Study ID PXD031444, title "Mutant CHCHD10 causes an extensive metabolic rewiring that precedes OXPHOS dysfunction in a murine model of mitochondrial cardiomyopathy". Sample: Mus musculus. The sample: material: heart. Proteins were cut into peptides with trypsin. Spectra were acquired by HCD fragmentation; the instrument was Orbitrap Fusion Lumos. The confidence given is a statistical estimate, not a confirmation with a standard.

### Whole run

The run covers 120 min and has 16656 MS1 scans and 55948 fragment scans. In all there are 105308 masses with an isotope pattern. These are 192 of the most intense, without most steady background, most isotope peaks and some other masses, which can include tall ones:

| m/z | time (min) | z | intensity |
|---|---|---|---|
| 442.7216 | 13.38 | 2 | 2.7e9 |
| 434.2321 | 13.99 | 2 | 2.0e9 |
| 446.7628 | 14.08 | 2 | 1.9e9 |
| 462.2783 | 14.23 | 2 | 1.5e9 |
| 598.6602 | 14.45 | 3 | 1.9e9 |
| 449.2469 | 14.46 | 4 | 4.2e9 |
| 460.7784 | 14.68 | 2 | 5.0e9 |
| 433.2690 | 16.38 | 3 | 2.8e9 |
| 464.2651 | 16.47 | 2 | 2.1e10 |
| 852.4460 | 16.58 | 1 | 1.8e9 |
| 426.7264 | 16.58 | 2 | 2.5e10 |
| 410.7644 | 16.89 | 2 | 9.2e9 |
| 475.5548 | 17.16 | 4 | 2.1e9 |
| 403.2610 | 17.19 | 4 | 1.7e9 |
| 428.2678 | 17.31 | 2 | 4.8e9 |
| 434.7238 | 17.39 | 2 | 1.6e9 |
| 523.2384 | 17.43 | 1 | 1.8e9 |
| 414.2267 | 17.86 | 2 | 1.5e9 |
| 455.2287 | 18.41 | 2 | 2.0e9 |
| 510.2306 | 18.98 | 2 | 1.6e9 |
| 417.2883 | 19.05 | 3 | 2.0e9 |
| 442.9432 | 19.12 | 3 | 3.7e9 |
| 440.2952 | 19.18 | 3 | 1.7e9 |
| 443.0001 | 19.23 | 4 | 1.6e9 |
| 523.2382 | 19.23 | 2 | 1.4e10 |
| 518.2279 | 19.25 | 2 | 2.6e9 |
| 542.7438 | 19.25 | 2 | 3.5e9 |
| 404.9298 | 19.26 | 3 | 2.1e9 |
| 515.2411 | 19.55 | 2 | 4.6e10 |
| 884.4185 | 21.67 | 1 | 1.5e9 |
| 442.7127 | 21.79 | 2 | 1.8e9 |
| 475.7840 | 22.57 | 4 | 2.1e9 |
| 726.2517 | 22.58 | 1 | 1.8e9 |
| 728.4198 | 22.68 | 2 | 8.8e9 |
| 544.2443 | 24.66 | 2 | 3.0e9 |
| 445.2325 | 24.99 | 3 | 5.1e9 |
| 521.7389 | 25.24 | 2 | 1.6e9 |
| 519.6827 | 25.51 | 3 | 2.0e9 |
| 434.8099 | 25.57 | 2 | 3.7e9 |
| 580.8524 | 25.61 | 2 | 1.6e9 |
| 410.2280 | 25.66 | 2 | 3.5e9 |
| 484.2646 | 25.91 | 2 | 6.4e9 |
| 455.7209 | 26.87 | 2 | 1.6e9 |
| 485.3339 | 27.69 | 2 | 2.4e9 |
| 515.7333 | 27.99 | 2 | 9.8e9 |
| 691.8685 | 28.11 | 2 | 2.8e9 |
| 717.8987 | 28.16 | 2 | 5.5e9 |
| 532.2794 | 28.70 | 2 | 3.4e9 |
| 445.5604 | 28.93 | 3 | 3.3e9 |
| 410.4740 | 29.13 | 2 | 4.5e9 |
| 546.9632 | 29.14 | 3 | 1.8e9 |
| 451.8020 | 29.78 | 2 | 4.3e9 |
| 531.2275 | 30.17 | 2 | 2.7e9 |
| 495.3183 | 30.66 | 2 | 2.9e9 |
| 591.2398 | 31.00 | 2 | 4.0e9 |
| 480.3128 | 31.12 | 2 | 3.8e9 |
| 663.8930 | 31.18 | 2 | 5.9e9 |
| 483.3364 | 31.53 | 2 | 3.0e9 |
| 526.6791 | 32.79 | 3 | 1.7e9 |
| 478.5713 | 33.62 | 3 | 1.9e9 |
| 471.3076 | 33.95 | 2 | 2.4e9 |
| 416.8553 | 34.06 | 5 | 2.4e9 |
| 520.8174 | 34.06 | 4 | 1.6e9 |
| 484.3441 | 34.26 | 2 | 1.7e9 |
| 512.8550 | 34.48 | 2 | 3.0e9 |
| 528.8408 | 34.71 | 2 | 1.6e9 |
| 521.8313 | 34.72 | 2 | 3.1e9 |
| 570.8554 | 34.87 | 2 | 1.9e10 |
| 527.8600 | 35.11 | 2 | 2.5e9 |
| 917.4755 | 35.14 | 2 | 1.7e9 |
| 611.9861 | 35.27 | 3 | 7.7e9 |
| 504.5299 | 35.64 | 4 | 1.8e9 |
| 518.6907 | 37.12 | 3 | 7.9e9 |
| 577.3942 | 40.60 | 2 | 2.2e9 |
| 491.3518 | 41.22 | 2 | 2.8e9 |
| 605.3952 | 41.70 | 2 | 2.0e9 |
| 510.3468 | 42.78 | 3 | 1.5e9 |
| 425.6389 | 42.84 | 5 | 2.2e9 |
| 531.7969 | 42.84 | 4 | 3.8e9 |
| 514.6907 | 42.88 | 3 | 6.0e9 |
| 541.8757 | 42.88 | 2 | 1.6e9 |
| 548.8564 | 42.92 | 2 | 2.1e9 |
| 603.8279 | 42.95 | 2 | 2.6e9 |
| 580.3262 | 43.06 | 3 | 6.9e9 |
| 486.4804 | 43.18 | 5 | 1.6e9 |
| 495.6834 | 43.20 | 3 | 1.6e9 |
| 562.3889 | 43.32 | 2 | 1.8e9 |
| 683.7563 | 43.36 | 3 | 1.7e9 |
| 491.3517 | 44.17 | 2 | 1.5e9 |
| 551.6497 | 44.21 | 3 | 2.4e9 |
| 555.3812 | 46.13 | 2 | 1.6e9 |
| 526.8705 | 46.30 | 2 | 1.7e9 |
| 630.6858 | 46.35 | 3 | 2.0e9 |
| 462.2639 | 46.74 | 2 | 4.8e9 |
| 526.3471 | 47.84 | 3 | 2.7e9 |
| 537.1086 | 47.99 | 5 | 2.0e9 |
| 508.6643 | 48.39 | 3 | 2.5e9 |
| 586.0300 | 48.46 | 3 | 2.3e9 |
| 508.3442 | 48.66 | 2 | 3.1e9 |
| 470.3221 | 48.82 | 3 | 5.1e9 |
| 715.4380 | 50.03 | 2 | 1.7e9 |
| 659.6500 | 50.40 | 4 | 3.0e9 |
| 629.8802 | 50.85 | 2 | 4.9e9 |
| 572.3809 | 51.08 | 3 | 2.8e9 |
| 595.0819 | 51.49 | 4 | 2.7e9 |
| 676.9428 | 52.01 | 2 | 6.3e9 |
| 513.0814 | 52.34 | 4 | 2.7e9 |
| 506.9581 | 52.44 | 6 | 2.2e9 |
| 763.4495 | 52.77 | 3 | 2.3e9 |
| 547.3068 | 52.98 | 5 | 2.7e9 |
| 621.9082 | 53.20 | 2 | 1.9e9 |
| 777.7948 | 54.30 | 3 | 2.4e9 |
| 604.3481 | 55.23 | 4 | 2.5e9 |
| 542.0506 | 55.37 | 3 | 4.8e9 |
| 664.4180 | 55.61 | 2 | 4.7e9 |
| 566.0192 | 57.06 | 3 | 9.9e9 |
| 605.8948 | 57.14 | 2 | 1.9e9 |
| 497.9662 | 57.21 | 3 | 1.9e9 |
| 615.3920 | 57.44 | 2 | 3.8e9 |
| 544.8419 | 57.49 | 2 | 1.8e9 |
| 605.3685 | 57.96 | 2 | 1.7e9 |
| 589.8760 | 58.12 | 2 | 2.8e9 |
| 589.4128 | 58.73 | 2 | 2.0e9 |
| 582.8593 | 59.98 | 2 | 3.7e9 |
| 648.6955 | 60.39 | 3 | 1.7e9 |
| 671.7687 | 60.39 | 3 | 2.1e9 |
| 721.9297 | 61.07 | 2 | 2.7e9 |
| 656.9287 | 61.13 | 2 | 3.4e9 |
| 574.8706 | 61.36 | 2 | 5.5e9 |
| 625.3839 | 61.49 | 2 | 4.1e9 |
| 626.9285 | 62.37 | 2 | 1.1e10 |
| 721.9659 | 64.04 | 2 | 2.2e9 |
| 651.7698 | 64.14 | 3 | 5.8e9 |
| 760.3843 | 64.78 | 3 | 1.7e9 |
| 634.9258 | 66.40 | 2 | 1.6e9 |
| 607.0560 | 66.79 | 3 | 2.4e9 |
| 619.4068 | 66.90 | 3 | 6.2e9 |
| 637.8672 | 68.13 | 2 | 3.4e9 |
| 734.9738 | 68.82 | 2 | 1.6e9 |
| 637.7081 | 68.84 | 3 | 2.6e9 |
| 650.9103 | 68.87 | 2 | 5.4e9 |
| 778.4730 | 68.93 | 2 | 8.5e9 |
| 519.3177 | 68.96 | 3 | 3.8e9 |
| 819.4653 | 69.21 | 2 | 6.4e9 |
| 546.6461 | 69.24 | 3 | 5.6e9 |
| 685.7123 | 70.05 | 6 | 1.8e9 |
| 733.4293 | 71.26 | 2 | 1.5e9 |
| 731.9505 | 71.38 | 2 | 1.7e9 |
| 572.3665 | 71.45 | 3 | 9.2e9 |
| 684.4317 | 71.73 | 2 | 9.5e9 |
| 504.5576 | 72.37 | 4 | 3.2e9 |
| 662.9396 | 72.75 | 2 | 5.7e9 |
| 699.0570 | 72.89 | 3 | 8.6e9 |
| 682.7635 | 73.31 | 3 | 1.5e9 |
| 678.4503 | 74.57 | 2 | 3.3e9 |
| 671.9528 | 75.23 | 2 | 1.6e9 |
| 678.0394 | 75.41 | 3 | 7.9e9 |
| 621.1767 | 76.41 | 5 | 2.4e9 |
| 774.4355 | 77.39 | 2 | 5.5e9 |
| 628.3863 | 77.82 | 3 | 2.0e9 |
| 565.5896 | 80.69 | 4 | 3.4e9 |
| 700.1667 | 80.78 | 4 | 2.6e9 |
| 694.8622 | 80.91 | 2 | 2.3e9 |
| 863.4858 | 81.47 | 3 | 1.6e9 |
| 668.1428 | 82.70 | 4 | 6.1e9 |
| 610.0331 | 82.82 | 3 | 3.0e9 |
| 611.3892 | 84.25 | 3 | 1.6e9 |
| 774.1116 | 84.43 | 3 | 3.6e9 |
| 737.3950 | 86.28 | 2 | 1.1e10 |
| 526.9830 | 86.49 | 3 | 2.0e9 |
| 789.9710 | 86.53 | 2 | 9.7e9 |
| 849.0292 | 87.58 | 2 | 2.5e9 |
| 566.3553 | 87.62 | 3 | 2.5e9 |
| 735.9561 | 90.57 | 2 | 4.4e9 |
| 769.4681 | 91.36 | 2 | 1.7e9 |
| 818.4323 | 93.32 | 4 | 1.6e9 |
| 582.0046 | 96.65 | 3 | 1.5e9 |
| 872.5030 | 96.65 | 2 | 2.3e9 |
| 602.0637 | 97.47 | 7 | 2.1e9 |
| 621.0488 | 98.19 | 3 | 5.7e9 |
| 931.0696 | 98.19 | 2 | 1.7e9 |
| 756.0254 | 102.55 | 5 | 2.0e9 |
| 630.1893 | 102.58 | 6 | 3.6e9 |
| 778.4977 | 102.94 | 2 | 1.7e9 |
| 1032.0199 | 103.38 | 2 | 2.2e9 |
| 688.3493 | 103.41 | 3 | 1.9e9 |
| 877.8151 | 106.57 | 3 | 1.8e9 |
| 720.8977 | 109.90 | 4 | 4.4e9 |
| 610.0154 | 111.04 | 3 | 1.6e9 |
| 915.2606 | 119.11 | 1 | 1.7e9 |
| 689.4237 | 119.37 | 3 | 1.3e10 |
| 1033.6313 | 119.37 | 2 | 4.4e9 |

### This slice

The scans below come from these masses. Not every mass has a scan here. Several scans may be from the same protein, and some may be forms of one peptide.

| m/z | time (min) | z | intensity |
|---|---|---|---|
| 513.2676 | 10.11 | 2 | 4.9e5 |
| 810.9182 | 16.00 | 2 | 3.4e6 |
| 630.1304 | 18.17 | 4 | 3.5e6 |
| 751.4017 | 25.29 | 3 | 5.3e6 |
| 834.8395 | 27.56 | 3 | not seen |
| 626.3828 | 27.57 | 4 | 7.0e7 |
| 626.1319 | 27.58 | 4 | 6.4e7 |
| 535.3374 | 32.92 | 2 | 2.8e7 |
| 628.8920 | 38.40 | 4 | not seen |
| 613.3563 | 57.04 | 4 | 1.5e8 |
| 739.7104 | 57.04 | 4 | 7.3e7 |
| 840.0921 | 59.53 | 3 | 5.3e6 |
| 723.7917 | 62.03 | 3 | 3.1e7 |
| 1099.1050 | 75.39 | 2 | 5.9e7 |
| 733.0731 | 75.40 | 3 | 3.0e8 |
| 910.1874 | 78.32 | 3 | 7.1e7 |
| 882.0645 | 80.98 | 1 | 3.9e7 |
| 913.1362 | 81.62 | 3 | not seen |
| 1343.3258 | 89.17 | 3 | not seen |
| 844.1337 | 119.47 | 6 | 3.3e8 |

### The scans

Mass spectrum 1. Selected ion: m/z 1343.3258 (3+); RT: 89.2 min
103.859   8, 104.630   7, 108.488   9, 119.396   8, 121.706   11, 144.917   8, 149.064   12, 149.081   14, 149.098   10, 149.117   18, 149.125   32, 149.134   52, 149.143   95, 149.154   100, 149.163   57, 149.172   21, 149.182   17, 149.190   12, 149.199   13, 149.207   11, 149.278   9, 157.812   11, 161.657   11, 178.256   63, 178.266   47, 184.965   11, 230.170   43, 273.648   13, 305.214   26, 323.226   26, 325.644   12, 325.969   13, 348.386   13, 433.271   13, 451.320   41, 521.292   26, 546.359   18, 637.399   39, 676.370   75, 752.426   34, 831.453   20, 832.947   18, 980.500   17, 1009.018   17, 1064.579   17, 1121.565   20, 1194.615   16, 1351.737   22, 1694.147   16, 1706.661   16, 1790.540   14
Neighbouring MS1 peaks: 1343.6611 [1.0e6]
Suggested sequence: unidentified

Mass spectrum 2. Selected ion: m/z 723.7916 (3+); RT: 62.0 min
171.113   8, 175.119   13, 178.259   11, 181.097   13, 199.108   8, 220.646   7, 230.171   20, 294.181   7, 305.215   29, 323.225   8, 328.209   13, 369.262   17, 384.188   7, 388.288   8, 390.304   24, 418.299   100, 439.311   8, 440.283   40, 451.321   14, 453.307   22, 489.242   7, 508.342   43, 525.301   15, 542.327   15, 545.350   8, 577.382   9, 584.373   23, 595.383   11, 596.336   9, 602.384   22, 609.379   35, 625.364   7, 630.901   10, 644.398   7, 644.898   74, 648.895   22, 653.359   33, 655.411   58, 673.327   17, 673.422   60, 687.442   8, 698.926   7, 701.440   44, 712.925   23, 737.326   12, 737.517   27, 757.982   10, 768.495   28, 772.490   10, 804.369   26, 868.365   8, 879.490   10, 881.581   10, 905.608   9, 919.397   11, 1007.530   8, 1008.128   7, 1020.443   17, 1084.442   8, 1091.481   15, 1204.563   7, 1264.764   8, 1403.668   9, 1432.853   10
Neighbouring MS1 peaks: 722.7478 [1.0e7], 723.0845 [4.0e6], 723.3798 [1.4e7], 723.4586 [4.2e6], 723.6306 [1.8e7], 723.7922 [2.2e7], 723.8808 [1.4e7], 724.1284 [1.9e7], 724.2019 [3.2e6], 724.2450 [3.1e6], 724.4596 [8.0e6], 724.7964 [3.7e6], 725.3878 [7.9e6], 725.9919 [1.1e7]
Suggested sequence: (tmtpro)-K(tmtpro)PAPSQALLFGK(tmtpro)
Match confidence: near certain
Peak labels: 451.321 = y1; 508.342 = y2; 655.411 = y3; 328.209 = y3²⁺; 768.495 = y4; 881.581 = y5; 1264.764 = y9; 1432.853 = y11; 737.517 = b1; 369.262 = b1²⁺; 905.608 = b3; 453.307 = b3²⁺; 545.350 = b5²⁺; 609.379 = b6²⁺; 644.898 = b7²⁺; 701.440 = b8²⁺; 757.982 = b9²⁺; 384.188 = internal APSQ; 305.215 = tag ion

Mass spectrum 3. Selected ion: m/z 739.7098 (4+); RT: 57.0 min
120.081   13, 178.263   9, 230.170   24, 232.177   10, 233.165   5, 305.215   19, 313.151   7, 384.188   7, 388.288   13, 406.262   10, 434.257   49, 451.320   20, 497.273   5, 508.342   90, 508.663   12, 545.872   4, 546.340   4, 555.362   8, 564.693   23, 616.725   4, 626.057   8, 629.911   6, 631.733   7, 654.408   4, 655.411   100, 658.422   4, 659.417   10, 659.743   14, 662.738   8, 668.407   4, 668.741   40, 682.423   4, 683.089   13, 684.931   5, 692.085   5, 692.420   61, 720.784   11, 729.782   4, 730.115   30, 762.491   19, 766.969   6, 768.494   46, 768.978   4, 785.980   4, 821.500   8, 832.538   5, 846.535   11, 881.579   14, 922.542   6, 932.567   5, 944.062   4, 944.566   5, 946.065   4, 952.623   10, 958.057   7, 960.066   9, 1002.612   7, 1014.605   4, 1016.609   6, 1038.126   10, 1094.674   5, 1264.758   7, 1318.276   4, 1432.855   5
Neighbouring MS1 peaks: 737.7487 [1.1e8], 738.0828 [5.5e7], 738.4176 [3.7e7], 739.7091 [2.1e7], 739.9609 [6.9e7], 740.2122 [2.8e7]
Against scan 2, this peptide measures about 786.46 Da heavier. The peaks in common include that scan's y1, y2, y3, y4, y5, y9 and y11. Moved by the same mass, divided by the ion's charge: that scan's b1²⁺ to 762.491 (b5²⁺ here), b3²⁺ to 846.535 (b7²⁺ here), b6²⁺ to 1002.612 (b10²⁺ here), b7²⁺ to 1038.126 (b11²⁺ here), b8²⁺ to 1094.674 (b12²⁺ here).
Suggested sequence: (tmtpro)-EPQK(tmtpro)K(tmtpro)PAPSQALLFGK(tmtpro)
Match confidence: near certain
Peak labels: 451.320 = y1; 508.342 = y2; 655.411 = y3; 768.494 = y4; 881.579 = y5; 952.623 = y6; 1264.758 = y9; 668.407 = y10²⁺; 1432.855 = y11; 434.257 = b1; 546.340 = b4²⁺; 762.491 = b5²⁺; 508.663 = b5³⁺; 846.535 = b7²⁺; 564.693 = b7³⁺; 626.057 = b9³⁺; 1002.612 = b10²⁺; 668.741 = b10³⁺; 1038.126 = b11²⁺; 692.420 = b11³⁺; 1094.674 = b12²⁺; 730.115 = b12³⁺; 406.262 = a1; 313.151 = internal PSQ; 384.188 = internal APSQ; 497.273 = internal PSQAL; 658.422 = internal PQK(tmtpro); 120.081 = imm. F; 305.215 = tag ion

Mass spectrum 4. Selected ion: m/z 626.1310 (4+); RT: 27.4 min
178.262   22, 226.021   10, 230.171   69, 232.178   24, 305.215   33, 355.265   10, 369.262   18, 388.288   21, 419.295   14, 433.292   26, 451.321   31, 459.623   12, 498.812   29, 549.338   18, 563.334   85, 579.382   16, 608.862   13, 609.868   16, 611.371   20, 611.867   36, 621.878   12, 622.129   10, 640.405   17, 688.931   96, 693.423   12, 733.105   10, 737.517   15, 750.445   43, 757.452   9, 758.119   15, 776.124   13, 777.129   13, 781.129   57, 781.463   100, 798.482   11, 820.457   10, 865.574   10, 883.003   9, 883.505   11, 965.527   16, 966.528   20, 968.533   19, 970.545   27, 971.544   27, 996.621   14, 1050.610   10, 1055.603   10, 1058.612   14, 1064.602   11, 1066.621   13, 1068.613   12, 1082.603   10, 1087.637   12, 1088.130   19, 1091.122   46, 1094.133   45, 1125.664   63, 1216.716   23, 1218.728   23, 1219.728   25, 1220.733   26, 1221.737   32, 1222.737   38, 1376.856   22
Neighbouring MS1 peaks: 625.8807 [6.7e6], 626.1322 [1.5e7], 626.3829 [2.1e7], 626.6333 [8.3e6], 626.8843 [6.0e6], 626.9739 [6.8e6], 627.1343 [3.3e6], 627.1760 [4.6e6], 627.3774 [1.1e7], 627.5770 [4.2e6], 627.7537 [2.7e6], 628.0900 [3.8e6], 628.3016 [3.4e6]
Suggested sequence: (tmtpro)-K(tmtpro)GAMEPPK(tmtpro)GNQK(tmtpro)
Match confidence: near certain
Peak labels: 451.321 = y1; 579.382 = y2; 693.423 = y3; 750.445 = y4; 640.405 = y6²⁺; 1376.856 = y7; 688.931 = y7²⁺; 459.623 = y7³⁺; 883.003 = y11²⁺; 737.517 = b1; 369.262 = b1²⁺; 865.574 = b3; 433.292 = b3²⁺; 996.621 = b4; 498.812 = b4²⁺; 1125.664 = b5; 563.334 = b5²⁺; 611.867 = b6²⁺; 621.878 = parent-NH3⁴⁺; 798.482 = internal PPK(tmtpro)GN; 305.215 = tag ion; 622.129 = parent-NH3⁴⁺ 13C; 883.505 = y11²⁺ 13C

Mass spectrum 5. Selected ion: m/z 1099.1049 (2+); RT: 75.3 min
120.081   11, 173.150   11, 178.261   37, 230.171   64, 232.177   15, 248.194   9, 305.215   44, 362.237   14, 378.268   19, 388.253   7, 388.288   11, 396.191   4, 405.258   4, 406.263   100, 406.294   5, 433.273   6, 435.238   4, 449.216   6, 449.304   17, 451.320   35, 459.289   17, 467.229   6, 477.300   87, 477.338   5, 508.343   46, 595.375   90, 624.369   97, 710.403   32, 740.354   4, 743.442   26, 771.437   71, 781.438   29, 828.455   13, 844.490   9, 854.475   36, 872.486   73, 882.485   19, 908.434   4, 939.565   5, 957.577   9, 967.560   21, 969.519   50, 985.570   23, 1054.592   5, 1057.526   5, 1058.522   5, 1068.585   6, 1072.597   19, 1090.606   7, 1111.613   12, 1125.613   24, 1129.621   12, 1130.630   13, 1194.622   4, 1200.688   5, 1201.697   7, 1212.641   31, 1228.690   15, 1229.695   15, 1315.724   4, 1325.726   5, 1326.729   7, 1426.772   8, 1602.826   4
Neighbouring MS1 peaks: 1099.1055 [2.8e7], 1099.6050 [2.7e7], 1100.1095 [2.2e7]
Suggested sequence: (tmtpro)-TAFFTISGVSTADSGK(tmtpro)
Match confidence: near certain
Peak labels: 451.320 = y1; 508.343 = y2; 595.375 = y3; 710.403 = y4; 781.438 = y5; 882.485 = y6; 969.519 = y7; 1068.585 = y8; 1125.613 = y9; 1212.641 = y10; 1325.726 = y11; 1426.772 = y12; 406.263 = b1; 477.300 = b2; 624.369 = b3; 771.437 = b4; 872.486 = b5; 985.570 = b6; 1072.597 = b7; 1129.621 = b8; 1228.690 = b9; 1315.724 = b10; 1602.826 = b13; 1194.622 = y10-H2O; 459.289 = b2-H2O; 854.475 = b5-H2O; 967.560 = b6-H2O; 1054.592 = b7-H2O; 1111.613 = b8-H2O; 378.268 = a1; 449.304 = a2; 743.442 = a4; 844.490 = a5; 957.577 = a6; 1200.688 = a9; 396.191 = internal FFT; 467.229 = internal AFFT; 120.081 = imm. F; 305.215 = tag ion; 1130.630 = b8 13C; 1201.697 = a9 13C; 1229.695 = b9 13C; 1326.729 = y11 13C

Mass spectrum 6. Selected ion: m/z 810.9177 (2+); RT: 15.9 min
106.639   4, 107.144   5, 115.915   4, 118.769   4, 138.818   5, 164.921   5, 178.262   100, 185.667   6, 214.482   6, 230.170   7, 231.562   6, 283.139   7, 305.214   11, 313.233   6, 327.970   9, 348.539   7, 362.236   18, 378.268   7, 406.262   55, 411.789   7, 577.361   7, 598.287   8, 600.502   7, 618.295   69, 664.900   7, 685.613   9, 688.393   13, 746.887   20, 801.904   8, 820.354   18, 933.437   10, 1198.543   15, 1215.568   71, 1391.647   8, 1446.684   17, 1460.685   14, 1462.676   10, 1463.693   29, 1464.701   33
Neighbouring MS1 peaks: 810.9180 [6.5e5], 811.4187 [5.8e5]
Suggested sequence: (tmtpro)-TPGQLSDNNSRQ
Match confidence: likely
Peak labels: 618.295 = y5; 820.354 = y7; 933.437 = y8; 1215.568 = y11; 406.262 = b1; 688.393 = b4; 1198.543 = y11-NH3; 378.268 = a1; 801.904 = parent-H2O²⁺; 283.139 = internal PGQ; 305.214 = tag ion

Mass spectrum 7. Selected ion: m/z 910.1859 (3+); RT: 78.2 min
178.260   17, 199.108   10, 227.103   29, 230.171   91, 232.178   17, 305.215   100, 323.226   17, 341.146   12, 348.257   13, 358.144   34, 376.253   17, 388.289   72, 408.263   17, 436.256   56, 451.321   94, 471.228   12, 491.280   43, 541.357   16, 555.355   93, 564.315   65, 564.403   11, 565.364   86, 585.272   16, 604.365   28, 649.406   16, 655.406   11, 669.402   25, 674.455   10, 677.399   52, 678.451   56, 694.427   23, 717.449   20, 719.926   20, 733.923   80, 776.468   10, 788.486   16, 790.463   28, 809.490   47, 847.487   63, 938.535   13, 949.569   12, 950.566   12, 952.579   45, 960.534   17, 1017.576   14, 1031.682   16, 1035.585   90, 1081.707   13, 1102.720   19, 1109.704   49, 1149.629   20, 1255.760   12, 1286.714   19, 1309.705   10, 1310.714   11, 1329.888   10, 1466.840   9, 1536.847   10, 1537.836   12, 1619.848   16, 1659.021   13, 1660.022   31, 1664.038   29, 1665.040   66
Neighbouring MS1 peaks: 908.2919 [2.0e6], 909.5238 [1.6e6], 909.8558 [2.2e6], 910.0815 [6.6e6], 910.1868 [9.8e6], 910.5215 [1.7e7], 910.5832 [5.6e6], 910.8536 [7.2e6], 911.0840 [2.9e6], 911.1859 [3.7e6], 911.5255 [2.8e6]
Suggested sequence: (tmtpro)-MQLK(tmtpro)PMEINPEMLNK(tmtpro)
Match confidence: near certain
Peak labels: 451.321 = y1; 565.364 = y2; 678.451 = y3; 809.490 = y4; 938.535 = y5; 1035.585 = y6; 1149.629 = y7; 1619.848 = y11; 436.256 = b1; 564.315 = b2; 677.399 = b3; 1109.704 = b4; 555.355 = b4²⁺; 669.402 = b6²⁺; 1466.840 = b7; 733.923 = b7²⁺; 790.463 = b8²⁺; 847.487 = b9²⁺; 960.534 = b11²⁺; 1017.576 = y6-H2O; 408.263 = a1; 649.406 = a3; 1081.707 = a4; 199.108 = internal PE-CO; 227.103 = internal PE; 341.146 = internal NPE; 358.144 = internal PME; 471.228 = internal PMEI; 585.272 = internal PMEIN; 674.455 = internal QLK(tmtpro); 305.215 = tag ion

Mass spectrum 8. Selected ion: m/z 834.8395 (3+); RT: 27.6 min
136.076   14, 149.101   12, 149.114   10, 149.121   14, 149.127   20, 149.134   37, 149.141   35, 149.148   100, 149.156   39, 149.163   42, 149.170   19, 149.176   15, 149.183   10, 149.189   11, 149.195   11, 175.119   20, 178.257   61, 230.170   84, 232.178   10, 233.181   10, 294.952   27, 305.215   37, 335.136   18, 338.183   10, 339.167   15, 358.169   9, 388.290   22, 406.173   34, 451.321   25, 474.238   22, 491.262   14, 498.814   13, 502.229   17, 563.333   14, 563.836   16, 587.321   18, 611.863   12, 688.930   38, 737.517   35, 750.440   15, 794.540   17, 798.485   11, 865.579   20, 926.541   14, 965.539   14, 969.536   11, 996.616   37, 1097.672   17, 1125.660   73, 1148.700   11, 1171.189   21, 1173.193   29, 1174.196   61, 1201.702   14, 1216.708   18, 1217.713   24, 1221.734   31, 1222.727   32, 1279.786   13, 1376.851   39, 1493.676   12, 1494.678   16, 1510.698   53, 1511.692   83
Suggested sequence: (tmtpro)-K(tmtpro)GAMEPPK(tmtpro)GNQK(tmtpro) picked at isotope +1
Match confidence: near certain
Peak labels: 451.321 = y1; 750.440 = y4; 1376.851 = y7; 688.930 = y7²⁺; 737.517 = b1; 794.540 = b2; 865.579 = b3; 996.616 = b4; 498.814 = b4²⁺; 1125.660 = b5; 563.333 = b5²⁺; 611.863 = b6²⁺; 1097.672 = a5; 798.485 = internal PPK(tmtpro)GN; 926.541 = internal PPK(tmtpro)GNQ; 305.215 = tag ion; 563.836 = b5²⁺ 13C

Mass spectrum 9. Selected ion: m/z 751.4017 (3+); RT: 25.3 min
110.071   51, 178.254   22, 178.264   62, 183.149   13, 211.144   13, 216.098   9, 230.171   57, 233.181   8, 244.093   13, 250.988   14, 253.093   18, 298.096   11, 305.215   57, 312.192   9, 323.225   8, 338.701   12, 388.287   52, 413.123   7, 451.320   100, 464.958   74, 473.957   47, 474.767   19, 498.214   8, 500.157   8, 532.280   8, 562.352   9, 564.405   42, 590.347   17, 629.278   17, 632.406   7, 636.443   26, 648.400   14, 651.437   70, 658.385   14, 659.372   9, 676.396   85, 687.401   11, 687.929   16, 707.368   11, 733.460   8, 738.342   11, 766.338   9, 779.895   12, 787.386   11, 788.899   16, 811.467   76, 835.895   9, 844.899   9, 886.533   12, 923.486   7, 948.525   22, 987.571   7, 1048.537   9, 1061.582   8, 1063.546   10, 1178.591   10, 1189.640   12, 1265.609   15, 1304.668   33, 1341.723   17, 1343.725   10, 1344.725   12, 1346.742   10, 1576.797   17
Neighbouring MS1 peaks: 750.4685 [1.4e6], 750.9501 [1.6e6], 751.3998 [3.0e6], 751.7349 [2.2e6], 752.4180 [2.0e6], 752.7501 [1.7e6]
Suggested sequence: NEK(tmtpro)PLTSDDHC(cam)SLK(tmtpro)
Match confidence: near certain
Peak labels: 451.320 = y1; 564.405 = y2; 651.437 = y3; 811.467 = y4; 948.525 = y5; 474.767 = y5²⁺; 1063.546 = y6; 532.280 = y6²⁺; 1178.591 = y7; 1265.609 = y8; 1576.797 = y11; 788.899 = y11²⁺; 244.093 = b2; 676.396 = b3; 338.701 = b3²⁺; 886.533 = b5; 987.571 = b6; 1189.640 = b8; 1304.668 = b9; 844.899 = b12²⁺; 779.895 = y11-H2O²⁺; 658.385 = b3-H2O; 659.372 = b3-NH3; 835.895 = b12-H2O²⁺; 216.098 = a2; 648.400 = a3; 183.149 = internal PL-CO; 211.144 = internal PL; 253.093 = internal DH; 298.096 = internal HC(cam); 312.192 = internal PLT; 413.123 = internal DHC(cam); 498.214 = internal HC(cam)SL; 500.157 = internal DHC(cam)S; 562.352 = internal EK(tmtpro); 629.278 = internal PLTSDD; 110.071 = imm. H; 305.215 = tag ion

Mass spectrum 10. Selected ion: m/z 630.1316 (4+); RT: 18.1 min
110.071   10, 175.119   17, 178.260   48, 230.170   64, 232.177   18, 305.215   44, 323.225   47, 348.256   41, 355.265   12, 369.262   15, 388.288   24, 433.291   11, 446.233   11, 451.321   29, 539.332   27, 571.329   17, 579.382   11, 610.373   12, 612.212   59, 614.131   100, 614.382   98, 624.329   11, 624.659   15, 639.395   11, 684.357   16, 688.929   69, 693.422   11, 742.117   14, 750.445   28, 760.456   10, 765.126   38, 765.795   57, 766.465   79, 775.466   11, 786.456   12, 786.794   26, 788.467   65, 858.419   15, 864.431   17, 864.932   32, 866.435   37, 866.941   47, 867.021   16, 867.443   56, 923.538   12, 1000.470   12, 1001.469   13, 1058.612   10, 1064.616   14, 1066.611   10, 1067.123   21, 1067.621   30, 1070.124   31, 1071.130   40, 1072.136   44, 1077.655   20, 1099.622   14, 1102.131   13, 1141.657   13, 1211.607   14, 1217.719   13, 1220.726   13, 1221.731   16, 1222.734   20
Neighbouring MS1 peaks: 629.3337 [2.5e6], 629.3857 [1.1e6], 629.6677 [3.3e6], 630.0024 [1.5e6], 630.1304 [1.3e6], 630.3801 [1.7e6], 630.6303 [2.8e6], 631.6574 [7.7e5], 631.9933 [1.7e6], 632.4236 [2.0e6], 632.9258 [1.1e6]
Relative to scan 4, the neutral mass is about 16.00 Da heavier. Shared peaks include that scan's b1²⁺, b3²⁺, y1, y2, y3, y4 and y7²⁺. Moved by the same mass, divided by the ion's charge: scan 4's b5 to 1141.657, b5²⁺ to 571.329.
Suggested sequence: (tmtpro)-K(tmtpro)GAM(ox)EPPK(tmtpro)GNQK(tmtpro)
Match confidence: very likely
Peak labels: 451.321 = y1; 579.382 = y2; 693.422 = y3; 750.445 = y4; 688.929 = y7²⁺; 369.262 = b1²⁺; 433.291 = b3²⁺; 1141.657 = b5; 571.329 = b5²⁺; 1077.655 = b5-CH4SO; 614.131 = parent-CH4SO⁴⁺; 305.215 = tag ion; 614.382 = parent-CH4SO⁴⁺ 13C

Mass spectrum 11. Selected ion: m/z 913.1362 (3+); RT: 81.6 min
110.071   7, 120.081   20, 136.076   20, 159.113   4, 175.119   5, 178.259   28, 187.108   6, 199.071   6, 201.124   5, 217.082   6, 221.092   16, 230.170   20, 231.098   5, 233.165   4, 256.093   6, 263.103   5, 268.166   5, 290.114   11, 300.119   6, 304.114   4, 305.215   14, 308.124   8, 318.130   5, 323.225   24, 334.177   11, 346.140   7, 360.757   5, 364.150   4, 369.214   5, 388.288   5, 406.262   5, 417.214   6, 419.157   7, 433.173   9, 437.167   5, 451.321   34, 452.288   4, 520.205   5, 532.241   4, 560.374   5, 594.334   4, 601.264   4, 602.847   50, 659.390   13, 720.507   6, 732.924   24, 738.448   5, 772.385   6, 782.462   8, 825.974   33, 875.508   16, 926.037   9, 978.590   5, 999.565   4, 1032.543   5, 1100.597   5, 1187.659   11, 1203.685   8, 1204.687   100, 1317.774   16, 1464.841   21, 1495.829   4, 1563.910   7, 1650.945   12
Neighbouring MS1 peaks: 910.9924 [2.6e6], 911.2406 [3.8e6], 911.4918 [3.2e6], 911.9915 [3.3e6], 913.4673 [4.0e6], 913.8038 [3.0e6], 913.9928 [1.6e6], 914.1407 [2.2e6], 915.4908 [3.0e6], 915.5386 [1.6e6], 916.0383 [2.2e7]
Suggested sequence: YGSETSDFTVSVFIPEEELRK(tmtpro)
Match confidence: near certain
Peak labels: 451.321 = y1; 720.507 = y3; 360.757 = y3²⁺; 978.590 = y5; 1204.687 = y7; 602.847 = y7²⁺; 1317.774 = y8; 659.390 = y8²⁺; 1464.841 = y9; 732.924 = y9²⁺; 1563.910 = y10; 782.462 = y10²⁺; 1650.945 = y11; 825.974 = y11²⁺; 875.508 = y12²⁺; 926.037 = y13²⁺; 999.565 = y14²⁺; 1100.597 = y16²⁺; 221.092 = b2; 308.124 = b3; 437.167 = b4; 1187.659 = y7-NH3; 594.334 = y7-NH3²⁺; 290.114 = b3-H2O; 419.157 = b4-H2O; 520.205 = b5-H2O; 159.113 = internal VS-CO; 187.108 = internal VS; 199.071 = internal SE-H2O; 201.124 = internal TV; 217.082 = internal SE; 231.098 = internal ET; 263.103 = internal DF; 300.119 = internal SET-H2O; 304.114 = internal TSD; 318.130 = internal SET; 334.177 = internal SVF; 346.140 = internal DFT-H2O; 364.150 = internal DFT; 120.081 = imm. F; 136.076 = imm. Y; 305.215 = tag ion

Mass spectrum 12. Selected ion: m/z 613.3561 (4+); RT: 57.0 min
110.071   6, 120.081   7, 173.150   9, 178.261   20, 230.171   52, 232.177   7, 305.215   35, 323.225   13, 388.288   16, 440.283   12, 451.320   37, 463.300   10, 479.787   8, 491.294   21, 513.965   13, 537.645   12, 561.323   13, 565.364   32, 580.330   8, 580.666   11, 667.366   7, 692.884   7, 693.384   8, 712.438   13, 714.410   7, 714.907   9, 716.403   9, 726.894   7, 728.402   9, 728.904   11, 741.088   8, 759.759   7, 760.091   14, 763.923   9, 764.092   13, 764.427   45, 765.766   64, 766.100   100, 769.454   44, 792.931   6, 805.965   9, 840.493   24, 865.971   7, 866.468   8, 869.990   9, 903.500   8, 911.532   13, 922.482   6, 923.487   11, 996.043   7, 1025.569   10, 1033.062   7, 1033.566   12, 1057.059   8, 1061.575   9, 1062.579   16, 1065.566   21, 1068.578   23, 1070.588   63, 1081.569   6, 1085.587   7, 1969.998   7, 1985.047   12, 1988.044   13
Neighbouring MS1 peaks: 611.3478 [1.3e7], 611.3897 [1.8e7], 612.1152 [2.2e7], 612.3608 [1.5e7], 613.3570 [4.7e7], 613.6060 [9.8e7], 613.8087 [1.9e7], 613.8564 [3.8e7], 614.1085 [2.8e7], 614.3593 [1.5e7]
Suggested sequence: unidentified

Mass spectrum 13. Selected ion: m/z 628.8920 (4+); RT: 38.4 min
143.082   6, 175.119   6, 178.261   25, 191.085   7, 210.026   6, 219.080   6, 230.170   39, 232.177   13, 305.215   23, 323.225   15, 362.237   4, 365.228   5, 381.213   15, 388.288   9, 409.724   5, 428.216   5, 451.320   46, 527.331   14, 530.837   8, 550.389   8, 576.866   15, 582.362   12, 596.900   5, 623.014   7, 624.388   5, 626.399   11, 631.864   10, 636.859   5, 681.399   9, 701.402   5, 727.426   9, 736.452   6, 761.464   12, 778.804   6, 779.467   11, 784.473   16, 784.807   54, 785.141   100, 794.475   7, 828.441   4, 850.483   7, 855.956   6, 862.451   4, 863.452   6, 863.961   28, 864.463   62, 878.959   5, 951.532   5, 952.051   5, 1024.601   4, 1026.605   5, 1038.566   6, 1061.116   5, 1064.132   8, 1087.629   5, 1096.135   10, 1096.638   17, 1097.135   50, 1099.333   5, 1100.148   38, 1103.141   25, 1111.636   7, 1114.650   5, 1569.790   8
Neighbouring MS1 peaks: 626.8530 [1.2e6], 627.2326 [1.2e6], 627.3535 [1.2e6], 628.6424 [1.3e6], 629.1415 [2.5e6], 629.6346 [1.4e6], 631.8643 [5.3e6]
Suggested sequence: no peptide assigned

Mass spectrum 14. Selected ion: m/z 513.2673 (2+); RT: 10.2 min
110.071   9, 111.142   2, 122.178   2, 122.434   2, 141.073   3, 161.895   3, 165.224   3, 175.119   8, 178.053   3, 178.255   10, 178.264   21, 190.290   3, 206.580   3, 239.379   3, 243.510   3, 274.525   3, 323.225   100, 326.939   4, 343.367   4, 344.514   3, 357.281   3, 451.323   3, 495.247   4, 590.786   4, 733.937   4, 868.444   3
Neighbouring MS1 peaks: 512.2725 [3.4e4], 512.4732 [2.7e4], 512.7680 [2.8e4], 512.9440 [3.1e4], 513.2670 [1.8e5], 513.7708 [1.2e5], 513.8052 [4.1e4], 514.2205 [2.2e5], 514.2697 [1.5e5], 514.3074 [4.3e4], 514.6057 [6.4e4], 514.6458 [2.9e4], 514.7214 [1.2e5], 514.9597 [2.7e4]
Suggested sequence: none found

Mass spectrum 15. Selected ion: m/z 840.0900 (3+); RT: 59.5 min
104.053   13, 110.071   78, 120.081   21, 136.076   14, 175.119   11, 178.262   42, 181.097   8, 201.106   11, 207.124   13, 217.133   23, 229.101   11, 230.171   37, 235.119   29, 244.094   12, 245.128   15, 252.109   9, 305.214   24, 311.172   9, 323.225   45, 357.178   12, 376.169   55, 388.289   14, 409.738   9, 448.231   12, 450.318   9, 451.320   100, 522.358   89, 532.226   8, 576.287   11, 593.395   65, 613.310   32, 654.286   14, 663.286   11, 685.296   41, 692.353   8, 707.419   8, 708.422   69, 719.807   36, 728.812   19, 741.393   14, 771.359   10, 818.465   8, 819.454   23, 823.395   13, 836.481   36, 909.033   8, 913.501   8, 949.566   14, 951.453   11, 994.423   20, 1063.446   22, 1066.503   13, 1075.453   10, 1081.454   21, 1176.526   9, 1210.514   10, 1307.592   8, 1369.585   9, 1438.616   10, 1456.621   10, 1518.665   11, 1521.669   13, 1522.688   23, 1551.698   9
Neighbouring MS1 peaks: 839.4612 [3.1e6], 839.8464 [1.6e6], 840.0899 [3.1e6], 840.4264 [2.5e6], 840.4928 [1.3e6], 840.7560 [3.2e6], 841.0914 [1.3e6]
Suggested sequence: MPFPVNHGASSEDSLLQDAAK(tmtpro)
Match confidence: near certain
Peak labels: 451.320 = y1; 522.358 = y2; 593.395 = y3; 708.422 = y4; 836.481 = y5; 949.566 = y6; 229.101 = b2; 376.169 = b3; 823.395 = b7; 951.453 = b9; 1369.585 = b13; 685.296 = b13²⁺; 1456.621 = b14; 728.812 = b14²⁺; 818.465 = y5-H2O; 819.454 = y5-NH3; 409.738 = y5-H2O²⁺; 1438.616 = b14-H2O; 719.807 = b14-H2O²⁺; 1551.698 = b15-H2O; 201.106 = a2; 217.133 = internal PF-CO; 244.094 = internal QD; 245.128 = internal PF; 252.109 = internal NH; 311.172 = internal PVN; 357.178 = internal LQD; 448.231 = internal PVNH; 576.287 = internal PVNHGA; 692.353 = internal PFPVNH; 104.053 = imm. M; 110.071 = imm. H; 120.081 = imm. F; 305.214 = tag ion

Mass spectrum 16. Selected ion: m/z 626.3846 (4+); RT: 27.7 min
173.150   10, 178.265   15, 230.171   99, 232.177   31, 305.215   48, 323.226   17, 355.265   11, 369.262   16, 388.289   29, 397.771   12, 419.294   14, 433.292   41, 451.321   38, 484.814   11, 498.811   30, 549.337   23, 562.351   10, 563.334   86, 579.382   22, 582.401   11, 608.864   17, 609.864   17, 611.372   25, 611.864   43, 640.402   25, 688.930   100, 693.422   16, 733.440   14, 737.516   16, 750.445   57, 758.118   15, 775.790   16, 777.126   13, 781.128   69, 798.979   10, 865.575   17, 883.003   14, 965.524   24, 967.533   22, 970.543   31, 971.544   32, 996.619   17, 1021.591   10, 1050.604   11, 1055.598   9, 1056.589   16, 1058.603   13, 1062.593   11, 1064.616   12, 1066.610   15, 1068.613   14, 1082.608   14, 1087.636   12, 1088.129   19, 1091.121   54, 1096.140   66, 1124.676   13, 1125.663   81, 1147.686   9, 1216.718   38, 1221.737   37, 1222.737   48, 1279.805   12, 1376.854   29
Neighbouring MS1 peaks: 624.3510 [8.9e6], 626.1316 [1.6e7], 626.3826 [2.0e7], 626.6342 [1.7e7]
Suggested sequence: (tmtpro)-K(tmtpro)GAMEPPK(tmtpro)GNQK(tmtpro) picked at isotope +1
Match confidence: near certain
Peak labels: 451.321 = y1; 579.382 = y2; 693.422 = y3; 750.445 = y4; 1279.805 = y6; 640.402 = y6²⁺; 1376.854 = y7; 688.930 = y7²⁺; 883.003 = y11²⁺; 737.516 = b1; 369.262 = b1²⁺; 397.771 = b2²⁺; 865.575 = b3; 433.292 = b3²⁺; 996.619 = b4; 498.811 = b4²⁺; 1125.663 = b5; 563.334 = b5²⁺; 611.864 = b6²⁺; 562.351 = y2-NH3; 305.215 = tag ion

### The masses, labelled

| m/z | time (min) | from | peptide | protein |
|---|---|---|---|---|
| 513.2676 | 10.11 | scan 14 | unknown | - |
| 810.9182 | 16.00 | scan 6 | (tmtpro)-TPGQLSDNNSRQ (uncertain) | Vps26b, if the peptide is right |
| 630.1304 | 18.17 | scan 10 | (tmtpro)-K(tmtpro)GAM(ox)EPPK(tmtpro)GNQK(tmtpro) | Myom1 |
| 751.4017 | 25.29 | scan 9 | NEK(tmtpro)PLTSDDHC(cam)SLK(tmtpro) | Myom1 |
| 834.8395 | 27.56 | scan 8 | (tmtpro)-K(tmtpro)GAMEPPK(tmtpro)GNQK(tmtpro) picked at isotope +1 | Myom1 |
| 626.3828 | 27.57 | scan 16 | (tmtpro)-K(tmtpro)GAMEPPK(tmtpro)GNQK(tmtpro) picked at isotope +1 | Myom1 |
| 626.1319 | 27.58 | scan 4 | (tmtpro)-K(tmtpro)GAMEPPK(tmtpro)GNQK(tmtpro) | Myom1 |
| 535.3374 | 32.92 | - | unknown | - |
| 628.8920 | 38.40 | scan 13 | unknown | - |
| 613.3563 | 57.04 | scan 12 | unknown | - |
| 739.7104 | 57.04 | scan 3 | (tmtpro)-EPQK(tmtpro)K(tmtpro)PAPSQALLFGK(tmtpro) | Bcat2 |
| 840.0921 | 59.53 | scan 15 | MPFPVNHGASSEDSLLQDAAK(tmtpro) | Uchl1 |
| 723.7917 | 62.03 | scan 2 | (tmtpro)-K(tmtpro)PAPSQALLFGK(tmtpro) | Bcat2 |
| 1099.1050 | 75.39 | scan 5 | (tmtpro)-TAFFTISGVSTADSGK(tmtpro) | Myom1 |
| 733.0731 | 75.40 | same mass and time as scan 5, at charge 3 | (tmtpro)-TAFFTISGVSTADSGK(tmtpro) | Myom1 |
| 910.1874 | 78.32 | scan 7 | (tmtpro)-MQLK(tmtpro)PMEINPEMLNK(tmtpro) | Uchl1 |
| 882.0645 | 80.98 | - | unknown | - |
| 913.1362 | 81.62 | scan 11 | YGSETSDFTVSVFIPEEELRK(tmtpro) | Myom1 |
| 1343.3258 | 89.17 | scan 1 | unknown | - |
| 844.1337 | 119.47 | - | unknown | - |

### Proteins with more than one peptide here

- Scans 2 and 3: 2 peptides of Branched-chain-amino-acid aminotransferase, mitochondrial (Bcat2, O35855). These scans cover residues 44-59 of its 393 residues.
- Scans 4, 5, 8, 9, 10, 11 and 16: 4 peptides of Myomesin-1 (Myom1, Q62234). These scans cover residues 1591-1604, 1610-1625 and 1634-1665 of its 1667 residues.
- Scans 7 and 15: 2 peptides of Ubiquitin carboxyl-terminal hydrolase isozyme L1 (Uchl1, Q9R0P9). These scans cover residues 1-15 and 179-199 of its 223 residues.